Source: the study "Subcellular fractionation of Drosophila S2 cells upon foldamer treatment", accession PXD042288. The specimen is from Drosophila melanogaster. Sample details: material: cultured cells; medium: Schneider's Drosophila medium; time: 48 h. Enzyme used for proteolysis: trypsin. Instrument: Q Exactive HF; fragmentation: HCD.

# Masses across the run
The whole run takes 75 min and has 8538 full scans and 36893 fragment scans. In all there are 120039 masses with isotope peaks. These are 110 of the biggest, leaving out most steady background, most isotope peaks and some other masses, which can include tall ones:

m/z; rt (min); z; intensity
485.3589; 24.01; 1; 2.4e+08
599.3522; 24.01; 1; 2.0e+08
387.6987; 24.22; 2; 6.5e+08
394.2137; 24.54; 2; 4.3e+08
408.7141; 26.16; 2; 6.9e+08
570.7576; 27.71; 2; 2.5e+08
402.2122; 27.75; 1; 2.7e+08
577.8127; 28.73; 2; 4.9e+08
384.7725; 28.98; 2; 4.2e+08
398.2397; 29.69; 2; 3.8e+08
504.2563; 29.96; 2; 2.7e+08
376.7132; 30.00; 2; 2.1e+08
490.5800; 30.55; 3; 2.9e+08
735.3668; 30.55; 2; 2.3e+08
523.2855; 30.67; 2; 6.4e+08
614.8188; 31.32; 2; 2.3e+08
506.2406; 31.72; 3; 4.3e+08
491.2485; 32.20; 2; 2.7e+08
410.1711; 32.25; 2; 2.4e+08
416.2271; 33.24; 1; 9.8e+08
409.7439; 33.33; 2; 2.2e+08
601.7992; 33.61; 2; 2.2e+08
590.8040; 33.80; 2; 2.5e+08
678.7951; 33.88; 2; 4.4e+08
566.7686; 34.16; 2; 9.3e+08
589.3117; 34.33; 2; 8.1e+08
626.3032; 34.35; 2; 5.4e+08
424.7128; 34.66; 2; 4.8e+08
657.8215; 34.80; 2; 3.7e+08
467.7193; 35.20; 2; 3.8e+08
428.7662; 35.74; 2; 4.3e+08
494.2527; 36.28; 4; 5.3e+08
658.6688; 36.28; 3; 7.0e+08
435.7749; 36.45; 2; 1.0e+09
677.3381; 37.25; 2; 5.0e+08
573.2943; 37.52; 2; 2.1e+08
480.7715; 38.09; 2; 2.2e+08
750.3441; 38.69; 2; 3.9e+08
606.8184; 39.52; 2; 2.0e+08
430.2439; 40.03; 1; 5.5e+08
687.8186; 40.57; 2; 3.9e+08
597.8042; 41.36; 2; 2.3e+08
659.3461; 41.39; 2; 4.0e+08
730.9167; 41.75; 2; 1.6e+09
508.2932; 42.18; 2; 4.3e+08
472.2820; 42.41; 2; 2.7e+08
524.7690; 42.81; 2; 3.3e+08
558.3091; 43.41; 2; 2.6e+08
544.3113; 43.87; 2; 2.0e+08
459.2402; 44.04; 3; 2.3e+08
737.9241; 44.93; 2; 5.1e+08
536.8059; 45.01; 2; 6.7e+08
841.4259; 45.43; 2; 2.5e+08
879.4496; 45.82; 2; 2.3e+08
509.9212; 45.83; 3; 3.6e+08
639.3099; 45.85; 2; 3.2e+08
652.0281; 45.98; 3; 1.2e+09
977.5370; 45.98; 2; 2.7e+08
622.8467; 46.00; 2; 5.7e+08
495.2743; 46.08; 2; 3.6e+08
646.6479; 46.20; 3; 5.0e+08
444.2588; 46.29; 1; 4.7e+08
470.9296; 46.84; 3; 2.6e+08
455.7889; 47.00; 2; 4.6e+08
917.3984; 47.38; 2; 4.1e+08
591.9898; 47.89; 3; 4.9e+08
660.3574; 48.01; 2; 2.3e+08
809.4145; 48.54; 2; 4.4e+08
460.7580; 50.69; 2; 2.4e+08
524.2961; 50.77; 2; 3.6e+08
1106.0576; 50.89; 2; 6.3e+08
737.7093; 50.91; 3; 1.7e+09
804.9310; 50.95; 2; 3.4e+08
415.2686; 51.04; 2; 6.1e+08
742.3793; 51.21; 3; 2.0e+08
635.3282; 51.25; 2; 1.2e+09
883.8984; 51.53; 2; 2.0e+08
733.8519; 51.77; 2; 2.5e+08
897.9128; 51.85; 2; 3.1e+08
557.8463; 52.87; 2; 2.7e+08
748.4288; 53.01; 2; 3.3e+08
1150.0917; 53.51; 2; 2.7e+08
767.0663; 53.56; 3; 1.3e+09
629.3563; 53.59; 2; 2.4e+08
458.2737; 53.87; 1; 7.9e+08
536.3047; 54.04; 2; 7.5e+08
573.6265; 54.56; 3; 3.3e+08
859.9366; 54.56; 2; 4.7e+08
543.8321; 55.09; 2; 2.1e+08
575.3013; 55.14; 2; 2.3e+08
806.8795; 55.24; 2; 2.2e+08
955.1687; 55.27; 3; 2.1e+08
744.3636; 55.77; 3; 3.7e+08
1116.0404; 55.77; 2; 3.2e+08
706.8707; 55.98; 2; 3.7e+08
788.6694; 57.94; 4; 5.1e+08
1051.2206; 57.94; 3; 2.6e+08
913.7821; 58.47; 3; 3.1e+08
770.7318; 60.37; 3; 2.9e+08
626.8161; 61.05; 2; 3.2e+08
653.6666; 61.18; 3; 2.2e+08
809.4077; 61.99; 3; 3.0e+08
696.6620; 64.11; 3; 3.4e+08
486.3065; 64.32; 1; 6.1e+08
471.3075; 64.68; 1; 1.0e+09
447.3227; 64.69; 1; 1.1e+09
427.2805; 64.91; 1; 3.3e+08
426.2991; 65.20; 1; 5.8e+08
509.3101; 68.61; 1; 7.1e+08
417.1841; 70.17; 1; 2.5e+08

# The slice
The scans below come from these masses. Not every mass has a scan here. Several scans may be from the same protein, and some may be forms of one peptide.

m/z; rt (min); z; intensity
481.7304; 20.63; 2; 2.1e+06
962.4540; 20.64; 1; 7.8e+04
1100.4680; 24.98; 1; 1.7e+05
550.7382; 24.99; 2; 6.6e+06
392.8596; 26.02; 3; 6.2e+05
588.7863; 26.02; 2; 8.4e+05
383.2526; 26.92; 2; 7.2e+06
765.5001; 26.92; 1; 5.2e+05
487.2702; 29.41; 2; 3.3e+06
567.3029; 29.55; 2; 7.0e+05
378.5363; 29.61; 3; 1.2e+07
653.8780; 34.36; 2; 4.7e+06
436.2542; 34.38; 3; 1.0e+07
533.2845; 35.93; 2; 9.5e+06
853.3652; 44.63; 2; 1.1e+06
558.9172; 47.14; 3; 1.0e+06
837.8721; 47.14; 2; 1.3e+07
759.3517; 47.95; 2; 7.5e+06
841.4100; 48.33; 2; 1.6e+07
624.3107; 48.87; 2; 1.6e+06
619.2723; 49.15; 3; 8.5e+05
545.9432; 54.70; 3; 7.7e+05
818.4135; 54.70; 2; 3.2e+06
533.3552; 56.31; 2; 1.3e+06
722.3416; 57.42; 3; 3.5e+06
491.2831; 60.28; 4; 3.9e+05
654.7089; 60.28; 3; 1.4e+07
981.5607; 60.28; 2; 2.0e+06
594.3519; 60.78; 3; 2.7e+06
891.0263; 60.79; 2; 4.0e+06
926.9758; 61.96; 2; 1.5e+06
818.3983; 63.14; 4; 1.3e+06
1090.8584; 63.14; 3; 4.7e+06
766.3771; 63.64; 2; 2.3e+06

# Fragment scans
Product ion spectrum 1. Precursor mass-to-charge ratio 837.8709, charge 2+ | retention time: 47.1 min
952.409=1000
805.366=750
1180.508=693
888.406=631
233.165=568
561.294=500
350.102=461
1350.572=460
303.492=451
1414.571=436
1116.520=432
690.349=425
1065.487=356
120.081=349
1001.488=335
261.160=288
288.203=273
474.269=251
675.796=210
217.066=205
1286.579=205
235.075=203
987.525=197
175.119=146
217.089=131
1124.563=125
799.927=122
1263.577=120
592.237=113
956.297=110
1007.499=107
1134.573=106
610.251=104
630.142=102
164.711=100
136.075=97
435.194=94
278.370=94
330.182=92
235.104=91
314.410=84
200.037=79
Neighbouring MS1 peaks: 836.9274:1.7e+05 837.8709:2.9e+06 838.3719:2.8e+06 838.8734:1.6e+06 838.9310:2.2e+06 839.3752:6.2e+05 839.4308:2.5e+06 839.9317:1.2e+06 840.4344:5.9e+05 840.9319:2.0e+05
Call: LFSM(+15.99)DLM(+15.99)DESGEIR (prob. 99%)
From: Replication protein A 70 kDa DNA-binding subunit (RPA1, Q24492)
Interpreted peaks:
* 175.119 = y1
* 288.203 = y2
* 474.269 = y4
* 561.294 = y5
* 690.349 = y6
* 805.366 = y7
* 952.409 = y8
* 1065.487 = y9
* 1180.508 = y10
* 1414.571 = y12
* 261.160 = b2
* 610.251 = b5
* 888.406 = y8-CH4SO
* 1001.488 = y9-CH4SO
* 1116.520 = y10-CH4SO
* 330.182 = b3-H2O
* 592.237 = b5-H2O
* 233.165 = a2
* 217.066 = int SM(+15.99)-H2O
* 235.075 = int SM(+15.99)
* 350.102 = int SM(+15.99)D
* 120.081 = imm F

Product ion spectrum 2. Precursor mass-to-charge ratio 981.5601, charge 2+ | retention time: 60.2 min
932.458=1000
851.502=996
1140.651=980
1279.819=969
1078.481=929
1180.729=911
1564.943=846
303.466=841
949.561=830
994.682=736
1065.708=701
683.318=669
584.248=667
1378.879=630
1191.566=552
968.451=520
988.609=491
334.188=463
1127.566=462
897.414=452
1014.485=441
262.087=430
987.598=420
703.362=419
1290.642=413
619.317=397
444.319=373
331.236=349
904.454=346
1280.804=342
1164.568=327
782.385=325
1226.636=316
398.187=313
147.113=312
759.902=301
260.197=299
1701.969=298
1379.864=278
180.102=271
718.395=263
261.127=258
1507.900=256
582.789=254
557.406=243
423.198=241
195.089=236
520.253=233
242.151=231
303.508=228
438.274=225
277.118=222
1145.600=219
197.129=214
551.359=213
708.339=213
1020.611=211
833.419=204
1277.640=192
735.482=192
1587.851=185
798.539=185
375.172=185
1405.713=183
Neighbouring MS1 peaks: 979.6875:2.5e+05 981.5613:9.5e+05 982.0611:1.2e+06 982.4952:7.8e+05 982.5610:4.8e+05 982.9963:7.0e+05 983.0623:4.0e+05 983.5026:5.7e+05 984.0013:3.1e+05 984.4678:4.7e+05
Call: IM(+15.99)HGEVVDAPVLQILAIK (prob. 99%)
From: Replication protein A 70 kDa DNA-binding subunit (RPA1, Q24492)
Interpreted peaks:
* 147.113 = y1
* 260.197 = y2
* 331.236 = y3
* 444.319 = y4
* 557.406 = y5
* 798.539 = y7
* 994.682 = y9
* 1065.708 = y10
* 1180.729 = y11
* 1279.819 = y12
* 1378.879 = y13
* 1507.900 = y14
* 1564.943 = y15
* 1701.969 = y16
* 851.502 = y16++
* 261.127 = b2
* 398.187 = b3
* 584.248 = b5
* 683.318 = b6
* 782.385 = b7
* 897.414 = b8
* 968.451 = b9
* 1164.568 = b11
* 582.789 = b11++
* 1277.640 = b12
* 1405.713 = b13
* 703.362 = b13++
* 759.902 = b14++
* 197.129 = b2-CH4SO
* 334.188 = b3-CH4SO
* 520.253 = b5-CH4SO
* 619.317 = b6-CH4SO
* 833.419 = b8-CH4SO
* 904.454 = b9-CH4SO
* 949.561 = p-CH4SO++
* 195.089 = int HG
* 242.151 = int LQ
* 423.198 = int HGEV
* 438.274 = int PVLQ
* 551.359 = int PVLQI

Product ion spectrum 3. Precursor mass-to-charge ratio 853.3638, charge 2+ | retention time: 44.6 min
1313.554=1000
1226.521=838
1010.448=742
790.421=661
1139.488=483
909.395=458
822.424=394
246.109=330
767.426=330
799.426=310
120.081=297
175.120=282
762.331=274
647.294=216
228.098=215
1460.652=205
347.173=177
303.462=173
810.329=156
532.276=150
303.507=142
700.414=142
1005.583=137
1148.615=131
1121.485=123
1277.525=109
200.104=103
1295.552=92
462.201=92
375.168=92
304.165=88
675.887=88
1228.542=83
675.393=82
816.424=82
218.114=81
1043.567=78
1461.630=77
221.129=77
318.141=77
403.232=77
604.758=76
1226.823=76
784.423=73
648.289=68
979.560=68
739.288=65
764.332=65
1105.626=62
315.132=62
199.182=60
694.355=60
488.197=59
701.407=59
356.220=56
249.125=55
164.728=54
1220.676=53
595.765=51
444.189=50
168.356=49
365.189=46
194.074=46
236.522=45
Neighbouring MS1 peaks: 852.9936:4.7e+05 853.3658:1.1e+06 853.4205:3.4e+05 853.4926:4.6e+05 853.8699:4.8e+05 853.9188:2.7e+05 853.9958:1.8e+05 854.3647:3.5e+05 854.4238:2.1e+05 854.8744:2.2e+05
Call: SGTFSSETFDDEVER (prob. 99%)
From: Unextended protein (uex, A0A0B7P9G0)
Interpreted peaks:
* 175.120 = y1
* 304.165 = y2
* 403.232 = y3
* 532.276 = y4
* 762.331 = y6
* 909.395 = y7
* 1010.448 = y8
* 1139.488 = y9
* 1226.521 = y10
* 1313.554 = y11
* 246.109 = b3
* 1121.485 = y9-H2O
* 604.758 = y10-H2O++
* 1295.552 = y11-H2O
* 228.098 = b3-H2O
* 375.168 = b4-H2O
* 462.201 = b5-H2O
* 218.114 = a3
* 221.129 = int TF-CO
* 249.125 = int TF
* 120.081 = imm F

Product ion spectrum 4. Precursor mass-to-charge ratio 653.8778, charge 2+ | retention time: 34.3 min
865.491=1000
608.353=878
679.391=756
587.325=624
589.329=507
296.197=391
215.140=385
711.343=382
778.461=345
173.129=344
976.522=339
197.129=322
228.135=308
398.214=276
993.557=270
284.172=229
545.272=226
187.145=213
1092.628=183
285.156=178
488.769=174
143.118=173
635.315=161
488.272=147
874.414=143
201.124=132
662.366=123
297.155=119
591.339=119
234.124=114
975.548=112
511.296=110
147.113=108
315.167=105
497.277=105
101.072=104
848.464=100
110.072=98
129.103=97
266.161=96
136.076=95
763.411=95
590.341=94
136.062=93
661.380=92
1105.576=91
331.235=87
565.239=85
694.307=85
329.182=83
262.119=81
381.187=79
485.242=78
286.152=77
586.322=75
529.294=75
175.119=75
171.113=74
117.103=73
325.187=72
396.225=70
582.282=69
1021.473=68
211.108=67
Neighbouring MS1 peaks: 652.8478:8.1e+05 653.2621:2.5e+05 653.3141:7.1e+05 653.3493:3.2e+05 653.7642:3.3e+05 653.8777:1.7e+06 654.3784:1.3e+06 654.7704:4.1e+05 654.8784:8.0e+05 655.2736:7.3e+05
Call: LTVQSVAPINHK (prob. 99%)
From: Replication protein A 70 kDa DNA-binding subunit (RPA1, Q24492)
Interpreted peaks:
* 147.113 = y1
* 284.172 = y2
* 398.214 = y3
* 511.296 = y4
* 608.353 = y5
* 679.391 = y6
* 778.461 = y7
* 865.491 = y8
* 993.557 = y9
* 497.277 = y9++
* 1092.628 = y10
* 215.140 = b2
* 529.294 = b5
* 129.103 = y1-H2O
* 266.161 = y2-H2O
* 381.187 = y3-NH3
* 662.366 = y6-NH3
* 848.464 = y8-NH3
* 975.548 = y9-H2O
* 976.522 = y9-NH3
* 488.272 = y9-H2O++
* 488.769 = y9-NH3++
* 197.129 = b2-H2O
* 296.197 = b3-H2O
* 187.145 = a2
* 143.118 = int VA-CO
* 171.113 = int VA
* 173.129 = int TV-CO
* 201.124 = int TV
* 228.135 = int VQ
* 297.155 = int VQS-H2O
* 315.167 = int VQS
* 325.187 = int PIN
* 329.182 = int TVQ
* 396.225 = int APIN
* 101.072 = imm Q
* 110.072 = imm H

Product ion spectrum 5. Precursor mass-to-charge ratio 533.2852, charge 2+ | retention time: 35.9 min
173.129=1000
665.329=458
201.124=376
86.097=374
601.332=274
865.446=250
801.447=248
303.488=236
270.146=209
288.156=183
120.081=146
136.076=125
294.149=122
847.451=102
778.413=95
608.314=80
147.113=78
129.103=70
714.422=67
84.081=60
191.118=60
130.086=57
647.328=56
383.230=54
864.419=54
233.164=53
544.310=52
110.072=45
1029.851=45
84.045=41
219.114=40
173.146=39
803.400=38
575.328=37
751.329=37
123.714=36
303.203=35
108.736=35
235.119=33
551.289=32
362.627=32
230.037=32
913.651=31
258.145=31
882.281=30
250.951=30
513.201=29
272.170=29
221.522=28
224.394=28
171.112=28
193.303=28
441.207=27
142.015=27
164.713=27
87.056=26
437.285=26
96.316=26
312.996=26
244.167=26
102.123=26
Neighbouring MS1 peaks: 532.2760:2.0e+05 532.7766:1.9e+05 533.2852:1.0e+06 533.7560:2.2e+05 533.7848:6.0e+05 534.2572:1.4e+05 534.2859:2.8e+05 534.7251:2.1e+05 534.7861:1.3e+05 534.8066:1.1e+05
Call: SLSLGGGSIM(+15.99)K (prob. 99%)
From: Replication protein A 70 kDa DNA-binding subunit (RPA1, Q24492)
Interpreted peaks:
* 147.113 = y1
* 294.149 = y2
* 551.289 = y5
* 608.314 = y6
* 665.329 = y7
* 778.413 = y8
* 865.446 = y9
* 201.124 = b2
* 288.156 = b3
* 129.103 = y1-H2O
* 130.086 = y1-NH3
* 544.310 = y6-CH4SO
* 601.332 = y7-CH4SO
* 801.447 = y9-CH4SO
* 270.146 = b3-H2O
* 383.230 = b4-H2O
* 173.129 = a2
* 171.112 = int LG
* 258.145 = int SLG
* 84.081 = imm K-NH3
* 86.097 = imm L/I

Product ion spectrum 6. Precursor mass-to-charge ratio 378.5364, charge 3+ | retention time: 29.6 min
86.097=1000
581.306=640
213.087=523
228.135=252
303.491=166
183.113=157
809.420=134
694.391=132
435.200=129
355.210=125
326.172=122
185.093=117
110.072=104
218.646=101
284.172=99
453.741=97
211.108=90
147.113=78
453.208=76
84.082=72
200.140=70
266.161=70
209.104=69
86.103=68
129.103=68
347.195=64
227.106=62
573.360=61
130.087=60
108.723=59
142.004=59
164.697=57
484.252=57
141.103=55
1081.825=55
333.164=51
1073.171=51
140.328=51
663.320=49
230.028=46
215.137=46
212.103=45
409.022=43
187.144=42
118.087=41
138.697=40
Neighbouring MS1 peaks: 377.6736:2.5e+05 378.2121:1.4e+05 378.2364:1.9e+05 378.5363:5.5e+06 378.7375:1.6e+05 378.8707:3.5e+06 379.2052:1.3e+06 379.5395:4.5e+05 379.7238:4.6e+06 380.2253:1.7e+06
Call: INPDIPEAHK (prob. 99%)
From: Replication protein A 70 kDa DNA-binding subunit (RPA1, Q24492)
Interpreted peaks:
* 147.113 = y1
* 284.172 = y2
* 355.210 = y3
* 484.252 = y4
* 581.306 = y5
* 694.391 = y6
* 809.420 = y7
* 453.741 = y8++
* 228.135 = b2
* 129.103 = y1-H2O
* 130.087 = y1-NH3
* 266.161 = y2-H2O
* 211.108 = b2-NH3
* 200.140 = a2
* 185.093 = int PD-CO
* 209.104 = int AH
* 212.103 = int NP
* 213.087 = int PD
* 326.172 = int PDI
* 435.200 = int PEAH
* 84.082 = imm K-NH3
* 86.097 = imm L/I
* 110.072 = imm H

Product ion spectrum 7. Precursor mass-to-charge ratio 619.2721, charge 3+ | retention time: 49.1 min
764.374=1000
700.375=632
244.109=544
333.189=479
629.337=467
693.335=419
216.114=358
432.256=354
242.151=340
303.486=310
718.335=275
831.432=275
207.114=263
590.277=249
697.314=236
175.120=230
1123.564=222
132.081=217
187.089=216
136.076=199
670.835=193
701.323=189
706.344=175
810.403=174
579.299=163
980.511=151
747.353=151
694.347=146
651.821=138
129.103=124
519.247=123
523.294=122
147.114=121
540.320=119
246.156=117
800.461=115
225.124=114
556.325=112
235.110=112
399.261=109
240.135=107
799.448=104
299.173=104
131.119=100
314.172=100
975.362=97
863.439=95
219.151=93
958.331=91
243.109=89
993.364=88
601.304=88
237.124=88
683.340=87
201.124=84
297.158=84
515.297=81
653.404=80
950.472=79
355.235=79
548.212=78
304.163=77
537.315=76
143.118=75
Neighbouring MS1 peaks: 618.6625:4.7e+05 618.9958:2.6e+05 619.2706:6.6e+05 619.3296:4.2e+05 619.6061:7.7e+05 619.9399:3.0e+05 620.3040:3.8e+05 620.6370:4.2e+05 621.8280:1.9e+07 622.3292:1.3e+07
Call: GWFDNGGGDSVANM(+15.99)VSAR (prob. 99%)
From: Replication protein A 70 kDa DNA-binding subunit (RPA1, Q24492)
Interpreted peaks:
* 175.120 = y1
* 246.156 = y2
* 333.189 = y3
* 432.256 = y4
* 579.299 = y5
* 693.335 = y6
* 764.374 = y7
* 863.439 = y8
* 950.472 = y9
* 590.277 = y12++
* 244.109 = b2
* 993.364 = b10
* 515.297 = y5-CH4SO
* 629.337 = y6-CH4SO
* 700.375 = y7-CH4SO
* 747.353 = y7-NH3
* 799.448 = y8-CH4SO
* 975.362 = b10-H2O
* 216.114 = a2

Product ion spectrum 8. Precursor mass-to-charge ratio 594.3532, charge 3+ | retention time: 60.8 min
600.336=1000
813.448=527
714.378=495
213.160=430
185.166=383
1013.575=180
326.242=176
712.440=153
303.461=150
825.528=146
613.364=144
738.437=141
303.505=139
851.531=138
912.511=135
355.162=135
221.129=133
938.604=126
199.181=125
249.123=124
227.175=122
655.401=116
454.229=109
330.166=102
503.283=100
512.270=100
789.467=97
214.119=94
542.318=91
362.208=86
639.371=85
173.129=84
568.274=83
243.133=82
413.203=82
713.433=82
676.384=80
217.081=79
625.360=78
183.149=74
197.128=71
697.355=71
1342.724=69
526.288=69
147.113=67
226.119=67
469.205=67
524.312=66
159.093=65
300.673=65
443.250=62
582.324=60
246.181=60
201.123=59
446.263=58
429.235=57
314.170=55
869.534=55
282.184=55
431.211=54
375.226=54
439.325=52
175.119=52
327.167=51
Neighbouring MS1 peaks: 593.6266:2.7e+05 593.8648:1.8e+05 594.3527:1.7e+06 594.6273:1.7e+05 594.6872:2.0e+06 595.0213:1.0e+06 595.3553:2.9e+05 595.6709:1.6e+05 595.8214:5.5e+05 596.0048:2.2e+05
Call: VLIISELTVVNPGAEVK (prob. 99%)
From: Replication protein A 70 kDa DNA-binding subunit (RPA1, Q24492)
Interpreted peaks:
* 147.113 = y1
* 246.181 = y2
* 375.226 = y3
* 446.263 = y4
* 503.283 = y5
* 600.336 = y6
* 300.673 = y6++
* 714.378 = y7
* 813.448 = y8
* 912.511 = y9
* 1013.575 = y10
* 1342.724 = y13
* 213.160 = b2
* 326.242 = b3
* 439.325 = b4
* 655.401 = b6
* 869.534 = b8
* 429.235 = y4-NH3
* 582.324 = y6-H2O
* 697.355 = y7-NH3
* 851.531 = b8-H2O
* 185.166 = a2
* 173.129 = int IS-CO
* 199.181 = int LI-CO
* 201.123 = int IS
* 214.119 = int VN
* 217.081 = int SE
* 226.119 = int PGA
* 227.175 = int LI
* 243.133 = int EL
* 330.166 = int ISE
* 355.162 = int PGAE
* 431.211 = int SELT
* 443.250 = int IISE
* 454.229 = int PGAEV
Probable second peptide in the scan: TFLIVPELVR (2+), giving y1 175.119, b2 249.123, b3 362.208, y5 613.364, y6 712.440, y8 938.604

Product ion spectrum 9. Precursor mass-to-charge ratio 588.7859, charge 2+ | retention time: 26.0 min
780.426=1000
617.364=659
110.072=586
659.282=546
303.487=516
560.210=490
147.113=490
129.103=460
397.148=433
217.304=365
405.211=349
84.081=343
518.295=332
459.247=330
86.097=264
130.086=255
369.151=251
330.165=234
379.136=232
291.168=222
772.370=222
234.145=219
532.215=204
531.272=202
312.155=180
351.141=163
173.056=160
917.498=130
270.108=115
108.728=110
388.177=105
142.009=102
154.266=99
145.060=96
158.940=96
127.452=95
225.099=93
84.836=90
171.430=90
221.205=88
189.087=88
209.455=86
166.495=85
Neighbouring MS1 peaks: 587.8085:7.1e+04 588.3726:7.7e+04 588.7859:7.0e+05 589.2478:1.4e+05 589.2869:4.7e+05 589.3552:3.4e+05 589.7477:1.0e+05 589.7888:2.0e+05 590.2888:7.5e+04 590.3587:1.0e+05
Call: DGSHYVINGSK (prob. 99%)
From: Short/branched chain specific acyl-CoA dehydrogenase, mitochondrial (GH07925p, Q9VVU1)
Interpreted peaks:
* 147.113 = y1
* 234.145 = y2
* 291.168 = y3
* 405.211 = y4
* 518.295 = y5
* 617.364 = y6
* 780.426 = y7
* 459.247 = y8++
* 531.272 = y10++
* 173.056 = b2
* 397.148 = b4
* 560.210 = b5
* 659.282 = b6
* 772.370 = b7
* 129.103 = y1-H2O
* 130.086 = y1-NH3
* 379.136 = b4-H2O
* 145.060 = a2
* 369.151 = a4
* 532.215 = a5
* 225.099 = int SH
* 84.081 = imm K-NH3
* 86.097 = imm L/I
* 110.072 = imm H

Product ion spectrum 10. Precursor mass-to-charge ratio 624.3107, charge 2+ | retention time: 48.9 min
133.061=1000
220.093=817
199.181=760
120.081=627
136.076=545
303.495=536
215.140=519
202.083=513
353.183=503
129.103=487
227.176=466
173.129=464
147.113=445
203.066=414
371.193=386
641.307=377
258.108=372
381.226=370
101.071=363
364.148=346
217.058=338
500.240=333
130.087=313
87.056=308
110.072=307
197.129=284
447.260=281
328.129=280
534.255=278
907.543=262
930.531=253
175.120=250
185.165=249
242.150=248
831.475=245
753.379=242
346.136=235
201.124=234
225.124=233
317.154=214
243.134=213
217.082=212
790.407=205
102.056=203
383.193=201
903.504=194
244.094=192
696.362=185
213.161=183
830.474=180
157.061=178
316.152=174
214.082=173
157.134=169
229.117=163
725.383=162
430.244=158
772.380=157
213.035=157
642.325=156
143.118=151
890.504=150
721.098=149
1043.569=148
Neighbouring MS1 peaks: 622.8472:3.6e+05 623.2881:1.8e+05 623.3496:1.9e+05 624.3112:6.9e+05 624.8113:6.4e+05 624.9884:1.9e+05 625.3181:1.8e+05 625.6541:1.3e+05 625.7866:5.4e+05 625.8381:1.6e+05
Call: ELQELTGIGSSN (prob. 99%)
From: Replication protein A 70 kDa DNA-binding subunit (RPA1, Q24492)
Interpreted peaks:
* 133.061 = y1
* 220.093 = y2
* 364.148 = y4
* 534.255 = y6
* 243.134 = b2
* 371.193 = b3
* 500.240 = b4
* 202.083 = y2-H2O
* 203.066 = y2-NH3
* 346.136 = y4-H2O
* 225.124 = b2-H2O
* 353.183 = b3-H2O
* 696.362 = b6-H2O
* 753.379 = b7-H2O
* 102.056 = a1
* 215.140 = a2
* 87.056 = imm N
* 101.071 = imm Q

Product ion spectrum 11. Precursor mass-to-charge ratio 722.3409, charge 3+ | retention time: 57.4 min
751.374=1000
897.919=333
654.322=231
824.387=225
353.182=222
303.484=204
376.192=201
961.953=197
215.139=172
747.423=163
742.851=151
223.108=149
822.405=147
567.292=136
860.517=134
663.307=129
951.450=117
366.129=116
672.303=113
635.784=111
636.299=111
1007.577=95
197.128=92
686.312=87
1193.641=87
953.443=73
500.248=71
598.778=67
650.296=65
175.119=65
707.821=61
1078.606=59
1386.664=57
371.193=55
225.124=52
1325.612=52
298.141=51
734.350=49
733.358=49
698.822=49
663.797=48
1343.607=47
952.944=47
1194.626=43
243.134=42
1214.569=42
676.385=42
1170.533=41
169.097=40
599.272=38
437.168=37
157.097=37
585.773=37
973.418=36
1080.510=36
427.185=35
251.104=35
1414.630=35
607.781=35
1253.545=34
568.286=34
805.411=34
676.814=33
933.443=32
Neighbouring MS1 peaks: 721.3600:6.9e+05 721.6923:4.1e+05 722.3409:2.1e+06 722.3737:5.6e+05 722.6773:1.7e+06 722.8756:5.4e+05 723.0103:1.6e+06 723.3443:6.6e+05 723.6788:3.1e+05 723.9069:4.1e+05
Call: ELQQAEAAASSKKQNEDGFN (prob. 35%)
Interpreted peaks:
* 897.919 = y17++
* 961.953 = y18++
* 243.134 = b2
* 371.193 = b3
* 952.944 = y18-H2O++
* 953.443 = y18-NH3++
* 225.124 = b2-H2O
* 353.182 = b3-H2O
* 824.387 = b8-NH3
* 215.139 = a2
* 500.248 = int KQNE
Probable second peptide in the scan: SYDAFLASESLIK (2+), giving b2 251.104, b3 366.129, b4 437.168, y6 676.385, y7 747.423, y9 1007.577, y11 1193.641

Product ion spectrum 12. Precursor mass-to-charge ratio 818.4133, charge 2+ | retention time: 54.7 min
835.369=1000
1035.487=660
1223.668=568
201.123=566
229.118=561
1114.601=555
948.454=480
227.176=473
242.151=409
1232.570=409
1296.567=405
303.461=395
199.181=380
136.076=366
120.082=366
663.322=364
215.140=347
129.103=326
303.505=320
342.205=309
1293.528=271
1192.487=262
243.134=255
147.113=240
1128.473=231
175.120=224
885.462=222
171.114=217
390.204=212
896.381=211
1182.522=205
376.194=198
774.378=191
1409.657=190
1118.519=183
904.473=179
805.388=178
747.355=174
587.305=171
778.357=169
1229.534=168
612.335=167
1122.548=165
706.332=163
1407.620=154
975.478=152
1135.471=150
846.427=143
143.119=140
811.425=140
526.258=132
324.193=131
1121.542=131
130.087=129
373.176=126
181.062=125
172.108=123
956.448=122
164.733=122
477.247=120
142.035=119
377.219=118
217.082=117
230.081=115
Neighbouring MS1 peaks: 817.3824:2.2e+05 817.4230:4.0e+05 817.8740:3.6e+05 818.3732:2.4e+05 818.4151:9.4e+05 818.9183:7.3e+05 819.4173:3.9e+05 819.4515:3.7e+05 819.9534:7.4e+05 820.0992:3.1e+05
Call: LLINM(+15.99)SIGDWTSNR (prob. 99%)
From: Replication protein A 70 kDa DNA-binding subunit (RPA1, Q24492)
Interpreted peaks:
* 175.120 = y1
* 376.194 = y3
* 477.247 = y4
* 663.322 = y5
* 778.357 = y6
* 835.369 = y7
* 948.454 = y8
* 1035.487 = y9
* 1182.522 = y10
* 1296.567 = y11
* 1409.657 = y12
* 227.176 = b2
* 1118.519 = y10-CH4SO
* 1232.570 = y11-CH4SO
* 199.181 = a2

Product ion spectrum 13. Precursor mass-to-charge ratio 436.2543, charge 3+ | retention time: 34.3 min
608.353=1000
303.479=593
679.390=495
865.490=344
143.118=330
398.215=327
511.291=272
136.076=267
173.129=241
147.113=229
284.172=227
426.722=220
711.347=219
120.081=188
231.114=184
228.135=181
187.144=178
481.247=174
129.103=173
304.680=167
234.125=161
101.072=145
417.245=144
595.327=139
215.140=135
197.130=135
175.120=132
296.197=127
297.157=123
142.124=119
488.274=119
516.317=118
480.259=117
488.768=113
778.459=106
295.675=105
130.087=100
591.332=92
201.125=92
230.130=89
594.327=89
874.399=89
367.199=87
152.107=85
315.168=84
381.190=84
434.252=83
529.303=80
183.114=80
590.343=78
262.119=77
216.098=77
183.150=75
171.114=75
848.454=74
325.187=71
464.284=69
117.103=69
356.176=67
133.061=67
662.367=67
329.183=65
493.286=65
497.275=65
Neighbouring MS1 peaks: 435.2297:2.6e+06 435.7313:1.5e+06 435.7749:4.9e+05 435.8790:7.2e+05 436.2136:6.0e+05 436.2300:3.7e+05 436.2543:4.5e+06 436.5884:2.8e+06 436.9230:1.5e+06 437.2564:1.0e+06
The same neutral mass as scan 4, in a different charge state and at about the same time. Shared peaks include scan 4's y1, y2, y3, y5, y6, y7, y8 and y9++.
Call: LTVQSVAPINHK (prob. 99%)
From: Replication protein A 70 kDa DNA-binding subunit (RPA1, Q24492)
Interpreted peaks:
* 147.113 = y1
* 284.172 = y2
* 398.215 = y3
* 608.353 = y5
* 304.680 = y5++
* 679.390 = y6
* 778.459 = y7
* 865.490 = y8
* 497.275 = y9++
* 215.140 = b2
* 529.303 = b5
* 129.103 = y1-H2O
* 130.087 = y1-NH3
* 381.190 = y3-NH3
* 493.286 = y4-H2O
* 591.332 = y5-NH3
* 662.367 = y6-NH3
* 488.274 = y9-H2O++
* 488.768 = y9-NH3++
* 197.130 = b2-H2O
* 296.197 = b3-H2O
* 187.144 = a2
* 143.118 = int VA-CO
* 171.114 = int VA
* 173.129 = int TV-CO
* 183.114 = int TV-H2O
* 201.125 = int TV
* 216.098 = int QS
* 228.135 = int VQ
* 297.157 = int VQS-H2O
* 315.168 = int VQS
* 325.187 = int PIN
* 329.183 = int TVQ
* 101.072 = imm Q

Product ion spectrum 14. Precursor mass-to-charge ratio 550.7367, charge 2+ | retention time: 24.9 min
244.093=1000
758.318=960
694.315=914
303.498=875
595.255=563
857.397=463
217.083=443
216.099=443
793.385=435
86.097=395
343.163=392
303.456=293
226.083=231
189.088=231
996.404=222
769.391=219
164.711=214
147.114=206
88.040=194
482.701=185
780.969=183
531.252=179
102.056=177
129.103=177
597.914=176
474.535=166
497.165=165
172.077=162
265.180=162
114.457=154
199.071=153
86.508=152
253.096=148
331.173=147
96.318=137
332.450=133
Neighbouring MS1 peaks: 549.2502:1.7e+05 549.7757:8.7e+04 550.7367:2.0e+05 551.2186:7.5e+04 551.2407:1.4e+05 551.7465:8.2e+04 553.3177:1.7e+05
Call: NEVYGDM(+15.99)TR (prob. 90%)
From: Replication protein A 70 kDa DNA-binding subunit (RPA1, Q24492)
Interpreted peaks:
* 595.255 = y5
* 758.318 = y6
* 857.397 = y7
* 244.093 = b2
* 343.163 = b3
* 531.252 = y5-CH4SO
* 694.315 = y6-CH4SO
* 793.385 = y7-CH4SO
* 226.083 = b2-H2O
* 216.099 = a2
* 88.040 = imm D
* 102.056 = imm E

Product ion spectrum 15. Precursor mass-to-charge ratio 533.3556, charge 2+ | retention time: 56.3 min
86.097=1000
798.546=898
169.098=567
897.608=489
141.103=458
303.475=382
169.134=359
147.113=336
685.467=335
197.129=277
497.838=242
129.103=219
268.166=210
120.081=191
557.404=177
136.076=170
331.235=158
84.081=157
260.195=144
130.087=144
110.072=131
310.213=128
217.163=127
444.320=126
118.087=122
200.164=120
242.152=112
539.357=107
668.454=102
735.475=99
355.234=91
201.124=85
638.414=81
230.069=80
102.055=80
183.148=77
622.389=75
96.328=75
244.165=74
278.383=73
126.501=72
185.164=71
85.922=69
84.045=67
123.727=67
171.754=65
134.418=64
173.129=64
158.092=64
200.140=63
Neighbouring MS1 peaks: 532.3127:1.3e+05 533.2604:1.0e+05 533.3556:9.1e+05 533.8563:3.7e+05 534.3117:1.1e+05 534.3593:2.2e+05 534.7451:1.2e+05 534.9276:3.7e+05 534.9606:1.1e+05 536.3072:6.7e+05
Against scan 2, this peptide measures about 896.41 Da lighter. The peaks in common include that scan's y1, y2, y3, y4, y5 and y7. Moved by the same mass: that scan's b11 to 268.166 (b3 here).
Call: APVLQILAIK (prob. 99%)
From: Replication protein A 70 kDa DNA-binding subunit (RPA1, Q24492)
Interpreted peaks:
* 147.113 = y1
* 260.195 = y2
* 331.235 = y3
* 444.320 = y4
* 557.404 = y5
* 685.467 = y6
* 798.546 = y7
* 897.608 = y8
* 497.838 = y9++
* 169.098 = b2
* 268.166 = b3
* 622.389 = b6
* 735.475 = b7
* 129.103 = y1-H2O
* 130.087 = y1-NH3
* 141.103 = a2
* 169.134 = int PV-CO
* 197.129 = int PV
* 242.152 = int LQ
* 310.213 = int PVL
* 355.234 = int LQI
* 84.045 = imm Q-NH3
* 84.081 = imm K-NH3
* 86.097 = imm L/I

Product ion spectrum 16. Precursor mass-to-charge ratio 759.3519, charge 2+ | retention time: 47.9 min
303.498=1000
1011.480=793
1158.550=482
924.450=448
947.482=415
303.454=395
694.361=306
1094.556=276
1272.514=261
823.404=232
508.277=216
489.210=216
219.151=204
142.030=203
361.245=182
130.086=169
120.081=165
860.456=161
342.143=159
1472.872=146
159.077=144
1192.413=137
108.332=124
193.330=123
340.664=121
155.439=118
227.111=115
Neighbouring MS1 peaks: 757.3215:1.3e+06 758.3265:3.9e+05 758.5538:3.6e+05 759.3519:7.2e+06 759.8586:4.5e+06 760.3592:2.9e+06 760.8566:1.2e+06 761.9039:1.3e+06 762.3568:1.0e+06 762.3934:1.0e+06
Call: TGGGSFSTEWM(+15.99)TLK (prob. 99%)
From: Replication protein A 70 kDa DNA-binding subunit (RPA1, Q24492)
Interpreted peaks:
* 361.245 = y3
* 508.277 = y4
* 694.361 = y5
* 823.404 = y6
* 924.450 = y7
* 1011.480 = y8
* 1158.550 = y9
* 159.077 = b2
* 130.086 = y1-NH3
* 860.456 = y7-CH4SO
* 947.482 = y8-CH4SO
* 1094.556 = y9-CH4SO
* 342.143 = b5-H2O
* 489.210 = b6-H2O
* 120.081 = imm F

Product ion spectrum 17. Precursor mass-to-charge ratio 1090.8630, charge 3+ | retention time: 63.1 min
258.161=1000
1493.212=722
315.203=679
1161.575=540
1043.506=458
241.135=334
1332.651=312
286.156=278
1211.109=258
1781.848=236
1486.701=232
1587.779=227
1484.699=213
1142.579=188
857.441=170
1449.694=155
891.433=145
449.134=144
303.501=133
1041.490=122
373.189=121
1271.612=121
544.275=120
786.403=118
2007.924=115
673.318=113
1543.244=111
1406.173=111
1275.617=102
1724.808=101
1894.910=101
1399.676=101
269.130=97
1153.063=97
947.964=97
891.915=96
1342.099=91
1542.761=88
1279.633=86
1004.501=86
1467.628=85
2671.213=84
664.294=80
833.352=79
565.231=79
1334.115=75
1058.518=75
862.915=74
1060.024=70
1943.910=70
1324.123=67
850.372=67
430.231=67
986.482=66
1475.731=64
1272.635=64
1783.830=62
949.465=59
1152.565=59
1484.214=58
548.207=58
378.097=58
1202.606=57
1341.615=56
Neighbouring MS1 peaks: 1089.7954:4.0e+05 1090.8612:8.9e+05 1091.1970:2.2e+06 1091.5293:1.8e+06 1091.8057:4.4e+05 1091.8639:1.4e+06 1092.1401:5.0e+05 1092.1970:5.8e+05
Call: WVSSFNEVGEQLLGHTSQEVGEALENDPAK (prob. 90%)
From: Replication protein A 70 kDa DNA-binding subunit (RPA1, Q24492)
Interpreted peaks:
* 315.203 = y3
* 430.231 = y4
* 544.275 = y5
* 673.318 = y6
* 786.403 = y7
* 857.441 = y8
* 986.482 = y9
* 1043.506 = y10
* 1142.579 = y11
* 1271.612 = y12
* 1399.676 = y13
* 1486.701 = y14
* 1587.779 = y15
* 1724.808 = y16
* 862.915 = y16++
* 1781.848 = y17
* 891.433 = y17++
* 1894.910 = y18
* 947.964 = y18++
* 1004.501 = y19++
* 1161.575 = y22++
* 1211.109 = y23++
* 1275.617 = y24++
* 1332.651 = y25++
* 1406.173 = y26++
* 1449.694 = y27++
* 1493.212 = y28++
* 1542.761 = y29++
* 286.156 = b2
* 373.189 = b3
* 850.372 = b7
* 1060.024 = y20-NH3++
* 1152.565 = y22-H2O++
* 1153.063 = y22-NH3++
* 1202.606 = y23-NH3++
* 1324.123 = y25-NH3++
* 1484.214 = y28-H2O++
* 1484.699 = y28-NH3++
* 833.352 = b7-NH3
* 258.161 = a2

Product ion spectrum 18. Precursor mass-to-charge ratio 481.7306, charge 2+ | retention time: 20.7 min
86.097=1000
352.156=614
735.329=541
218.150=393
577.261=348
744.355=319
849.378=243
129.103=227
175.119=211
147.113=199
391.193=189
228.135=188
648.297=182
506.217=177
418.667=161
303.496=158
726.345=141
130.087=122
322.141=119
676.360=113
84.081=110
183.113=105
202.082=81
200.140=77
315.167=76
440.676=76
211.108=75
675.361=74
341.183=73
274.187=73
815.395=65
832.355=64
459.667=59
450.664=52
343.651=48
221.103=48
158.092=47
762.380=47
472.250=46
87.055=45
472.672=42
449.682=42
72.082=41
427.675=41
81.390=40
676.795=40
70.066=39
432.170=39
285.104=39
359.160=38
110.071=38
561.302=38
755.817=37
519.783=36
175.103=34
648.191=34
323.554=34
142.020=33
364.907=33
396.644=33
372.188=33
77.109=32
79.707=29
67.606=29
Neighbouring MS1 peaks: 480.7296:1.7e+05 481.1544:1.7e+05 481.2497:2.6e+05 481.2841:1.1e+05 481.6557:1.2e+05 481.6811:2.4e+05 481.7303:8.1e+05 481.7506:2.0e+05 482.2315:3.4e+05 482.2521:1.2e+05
Call: INSAADSER (prob. 99%)
From: Replication protein A 70 kDa DNA-binding subunit (RPA1, Q24492)
Interpreted peaks:
* 175.119 = y1
* 391.193 = y3
* 506.217 = y4
* 577.261 = y5
* 648.297 = y6
* 735.329 = y7
* 849.378 = y8
* 228.135 = b2
* 315.167 = b3
* 158.092 = y1-NH3
* 359.160 = y7-H2O++
* 832.355 = y8-NH3
* 211.108 = b2-NH3
* 200.140 = a2
* 202.082 = int NS
* 86.097 = imm L/I
* 87.055 = imm N

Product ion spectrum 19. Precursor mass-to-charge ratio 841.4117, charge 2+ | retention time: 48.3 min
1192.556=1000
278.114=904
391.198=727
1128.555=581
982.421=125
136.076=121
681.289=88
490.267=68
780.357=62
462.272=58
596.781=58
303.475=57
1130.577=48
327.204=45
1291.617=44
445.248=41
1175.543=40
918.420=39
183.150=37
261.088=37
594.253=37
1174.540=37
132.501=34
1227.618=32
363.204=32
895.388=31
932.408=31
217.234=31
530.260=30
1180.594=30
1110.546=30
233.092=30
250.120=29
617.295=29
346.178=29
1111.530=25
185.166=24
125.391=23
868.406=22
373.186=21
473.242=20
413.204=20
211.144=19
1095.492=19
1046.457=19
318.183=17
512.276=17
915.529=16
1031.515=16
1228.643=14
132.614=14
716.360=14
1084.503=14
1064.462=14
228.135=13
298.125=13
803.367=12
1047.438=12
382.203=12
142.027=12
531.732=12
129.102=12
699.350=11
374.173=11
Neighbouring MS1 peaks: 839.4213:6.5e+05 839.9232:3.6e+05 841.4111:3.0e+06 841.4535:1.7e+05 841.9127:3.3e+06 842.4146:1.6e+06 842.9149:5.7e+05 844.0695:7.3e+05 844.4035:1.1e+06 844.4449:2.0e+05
Call: YNLVPISDVSGM(+15.99)ENK (prob. 99%)
From: Replication protein A 70 kDa DNA-binding subunit (RPA1, Q24492)
Interpreted peaks:
* 594.253 = y5
* 681.289 = y6
* 780.357 = y7
* 895.388 = y8
* 982.421 = y9
* 1095.492 = y10
* 1192.556 = y11
* 596.781 = y11++
* 1291.617 = y12
* 278.114 = b2
* 391.198 = b3
* 490.267 = b4
* 129.102 = y1-H2O
* 530.260 = y5-CH4SO
* 617.295 = y6-CH4SO
* 716.360 = y7-CH4SO
* 918.420 = y9-CH4SO
* 1174.540 = y11-H2O
* 1227.618 = y12-CH4SO
* 261.088 = b2-NH3
* 373.186 = b3-H2O
* 374.173 = b3-NH3
* 473.242 = b4-NH3
* 1128.555 = b11-NH3
* 250.120 = a2
* 363.204 = a3
* 462.272 = a4
* 183.150 = int PI-CO
* 211.144 = int PI
* 228.135 = int NL
* 327.204 = int NLV
* 413.204 = int PISD
* 512.276 = int PISDV
* 136.076 = imm Y
* 1175.543 = y11-H2O iso1

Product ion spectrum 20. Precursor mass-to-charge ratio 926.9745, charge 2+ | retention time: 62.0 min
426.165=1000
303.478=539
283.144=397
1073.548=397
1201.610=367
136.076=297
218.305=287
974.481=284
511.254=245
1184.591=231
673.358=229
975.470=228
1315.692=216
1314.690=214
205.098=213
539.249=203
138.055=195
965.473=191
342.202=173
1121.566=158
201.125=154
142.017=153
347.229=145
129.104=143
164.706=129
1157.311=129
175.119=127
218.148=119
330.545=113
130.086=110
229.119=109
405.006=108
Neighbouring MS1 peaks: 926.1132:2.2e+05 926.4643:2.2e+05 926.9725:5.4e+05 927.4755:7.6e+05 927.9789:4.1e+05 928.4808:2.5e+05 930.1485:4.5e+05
Call: FYDLIQVDSVYYISK (prob. 99%)
From: Replication protein A 70 kDa DNA-binding subunit (RPA1, Q24492)
Interpreted peaks:
* 347.229 = y3
* 673.358 = y5
* 974.481 = y8
* 1073.548 = y9
* 1201.610 = y10
* 1314.690 = y11
* 426.165 = b3
* 539.249 = b4
* 129.104 = y1-H2O
* 130.086 = y1-NH3
* 1184.591 = y10-NH3
* 283.144 = a2
* 511.254 = a4
* 201.125 = int IS
* 229.119 = int DL
* 342.202 = int DLI
* 136.076 = imm Y
* 1315.692 = y11 iso1

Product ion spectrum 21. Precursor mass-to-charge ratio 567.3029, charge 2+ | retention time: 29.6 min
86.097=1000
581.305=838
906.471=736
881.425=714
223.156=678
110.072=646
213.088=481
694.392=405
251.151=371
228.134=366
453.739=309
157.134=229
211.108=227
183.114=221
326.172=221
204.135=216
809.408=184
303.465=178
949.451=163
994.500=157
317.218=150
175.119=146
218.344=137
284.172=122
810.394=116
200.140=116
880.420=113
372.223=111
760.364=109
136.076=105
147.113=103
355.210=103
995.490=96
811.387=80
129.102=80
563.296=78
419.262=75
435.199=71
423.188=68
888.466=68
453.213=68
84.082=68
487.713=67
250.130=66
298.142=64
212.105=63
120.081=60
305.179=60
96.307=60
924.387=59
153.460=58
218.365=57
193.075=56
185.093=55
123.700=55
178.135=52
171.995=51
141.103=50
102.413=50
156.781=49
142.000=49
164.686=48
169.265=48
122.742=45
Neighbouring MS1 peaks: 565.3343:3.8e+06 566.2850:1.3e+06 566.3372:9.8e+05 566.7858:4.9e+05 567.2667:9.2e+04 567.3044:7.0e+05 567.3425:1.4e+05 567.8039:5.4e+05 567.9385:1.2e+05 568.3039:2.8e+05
Same neutral mass as scan 6, in a different charge state and at about the same time. Recurring here: that scan's b2, y1, y2, y3, y5, y6 and y8++.
Call: INPDIPEAHK (prob. 99%)
From: Replication protein A 70 kDa DNA-binding subunit (RPA1, Q24492)
Interpreted peaks:
* 147.113 = y1
* 284.172 = y2
* 355.210 = y3
* 581.305 = y5
* 694.392 = y6
* 906.471 = y8
* 453.739 = y8++
* 228.134 = b2
* 129.102 = y1-H2O
* 563.296 = y5-H2O
* 888.466 = y8-H2O
* 211.108 = b2-NH3
* 423.188 = b4-NH3
* 200.140 = a2
* 185.093 = int PD-CO
* 212.105 = int NP
* 213.088 = int PD
* 298.142 = int PEA
* 326.172 = int PDI
* 435.199 = int PEAH
* 84.082 = imm K-NH3
* 86.097 = imm L/I
* 110.072 = imm H

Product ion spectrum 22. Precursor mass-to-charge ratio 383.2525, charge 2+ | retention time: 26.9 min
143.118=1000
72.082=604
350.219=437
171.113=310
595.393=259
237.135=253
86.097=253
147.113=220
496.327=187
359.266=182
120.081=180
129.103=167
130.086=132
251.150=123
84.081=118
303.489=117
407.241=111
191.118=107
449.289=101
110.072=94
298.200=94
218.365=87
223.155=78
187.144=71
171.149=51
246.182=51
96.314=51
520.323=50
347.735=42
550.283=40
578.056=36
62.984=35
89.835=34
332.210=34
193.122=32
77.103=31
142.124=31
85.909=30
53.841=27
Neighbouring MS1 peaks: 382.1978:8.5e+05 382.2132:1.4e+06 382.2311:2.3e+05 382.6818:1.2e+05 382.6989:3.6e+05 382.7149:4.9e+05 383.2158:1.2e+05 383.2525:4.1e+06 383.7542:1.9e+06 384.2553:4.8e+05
Call: AVVHIVK (prob. 99%)
From: Replication protein A 70 kDa DNA-binding subunit (RPA1, Q24492)
Interpreted peaks:
* 147.113 = y1
* 246.182 = y2
* 359.266 = y3
* 496.327 = y4
* 595.393 = y5
* 298.200 = y5++
* 347.735 = y6++
* 171.113 = b2
* 407.241 = b4
* 520.323 = b5
* 129.103 = y1-H2O
* 130.086 = y1-NH3
* 143.118 = a2
* 223.155 = int HI-CO
* 237.135 = int VH
* 251.150 = int HI
* 350.219 = int VHI
* 449.289 = int VVHI
* 72.082 = imm V
* 84.081 = imm K-NH3
* 86.097 = imm L/I
* 110.072 = imm H

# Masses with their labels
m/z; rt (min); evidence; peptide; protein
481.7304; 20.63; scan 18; INSAADSER; RPA1
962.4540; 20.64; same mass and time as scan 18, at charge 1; INSAADSER; RPA1
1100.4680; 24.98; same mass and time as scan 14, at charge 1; NEVYGDM(+15.99)TR; RPA1
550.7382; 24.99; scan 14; NEVYGDM(+15.99)TR; RPA1
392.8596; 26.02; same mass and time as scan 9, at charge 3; DGSHYVINGSK; Short/branched chain specific acyl-CoA dehydrogenase, mitochondrial (Q9VVU1)
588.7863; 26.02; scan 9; DGSHYVINGSK; Short/branched chain specific acyl-CoA dehydrogenase, mitochondrial (Q9VVU1)
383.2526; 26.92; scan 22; AVVHIVK; RPA1
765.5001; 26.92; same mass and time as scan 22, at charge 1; AVVHIVK; RPA1
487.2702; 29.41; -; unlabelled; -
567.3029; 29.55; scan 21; INPDIPEAHK; RPA1
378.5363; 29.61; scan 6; INPDIPEAHK; RPA1
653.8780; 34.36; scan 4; LTVQSVAPINHK; RPA1
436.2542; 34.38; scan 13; LTVQSVAPINHK; RPA1
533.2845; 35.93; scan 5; SLSLGGGSIM(+15.99)K; RPA1
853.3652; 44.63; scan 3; SGTFSSETFDDEVER; uex
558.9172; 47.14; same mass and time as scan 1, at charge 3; LFSM(+15.99)DLM(+15.99)DESGEIR; RPA1
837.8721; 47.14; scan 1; LFSM(+15.99)DLM(+15.99)DESGEIR; RPA1
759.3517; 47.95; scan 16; TGGGSFSTEWM(+15.99)TLK; RPA1
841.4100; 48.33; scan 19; YNLVPISDVSGM(+15.99)ENK; RPA1
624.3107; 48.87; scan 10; ELQELTGIGSSN; RPA1
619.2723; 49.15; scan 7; GWFDNGGGDSVANM(+15.99)VSAR; RPA1
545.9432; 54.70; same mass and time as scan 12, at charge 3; LLINM(+15.99)SIGDWTSNR; RPA1
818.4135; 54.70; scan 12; LLINM(+15.99)SIGDWTSNR; RPA1
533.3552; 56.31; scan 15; APVLQILAIK; RPA1
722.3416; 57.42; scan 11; ELQQAEAAASSKKQNEDGFN (only a guess); -
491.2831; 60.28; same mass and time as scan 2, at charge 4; IM(+15.99)HGEVVDAPVLQILAIK; RPA1
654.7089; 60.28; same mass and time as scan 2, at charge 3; IM(+15.99)HGEVVDAPVLQILAIK; RPA1
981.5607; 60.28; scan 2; IM(+15.99)HGEVVDAPVLQILAIK; RPA1
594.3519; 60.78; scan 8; VLIISELTVVNPGAEVK; RPA1
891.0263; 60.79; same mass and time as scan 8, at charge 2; VLIISELTVVNPGAEVK; RPA1
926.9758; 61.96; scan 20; FYDLIQVDSVYYISK; RPA1
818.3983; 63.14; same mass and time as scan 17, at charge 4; WVSSFNEVGEQLLGHTSQEVGEALENDPAK; RPA1
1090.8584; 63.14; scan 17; WVSSFNEVGEQLLGHTSQEVGEALENDPAK; RPA1
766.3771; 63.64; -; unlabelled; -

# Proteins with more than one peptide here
- Scans 1, 2, 4, 5, 6, 7, 8, 10, 12, 13, 14, 15, 16, 17, 18, 19, 20, 21 and 22: 17 peptides of Replication protein A 70 kDa DNA-binding subunit (RPA1, Q24492). These scans cover residues 14-31, 33-41, 96-112, 203-216, 227-241, 284-298, 375-395, 398-429, 449-455, 497-540, 561-569, 572-583 and 592-603 of its 603 residues.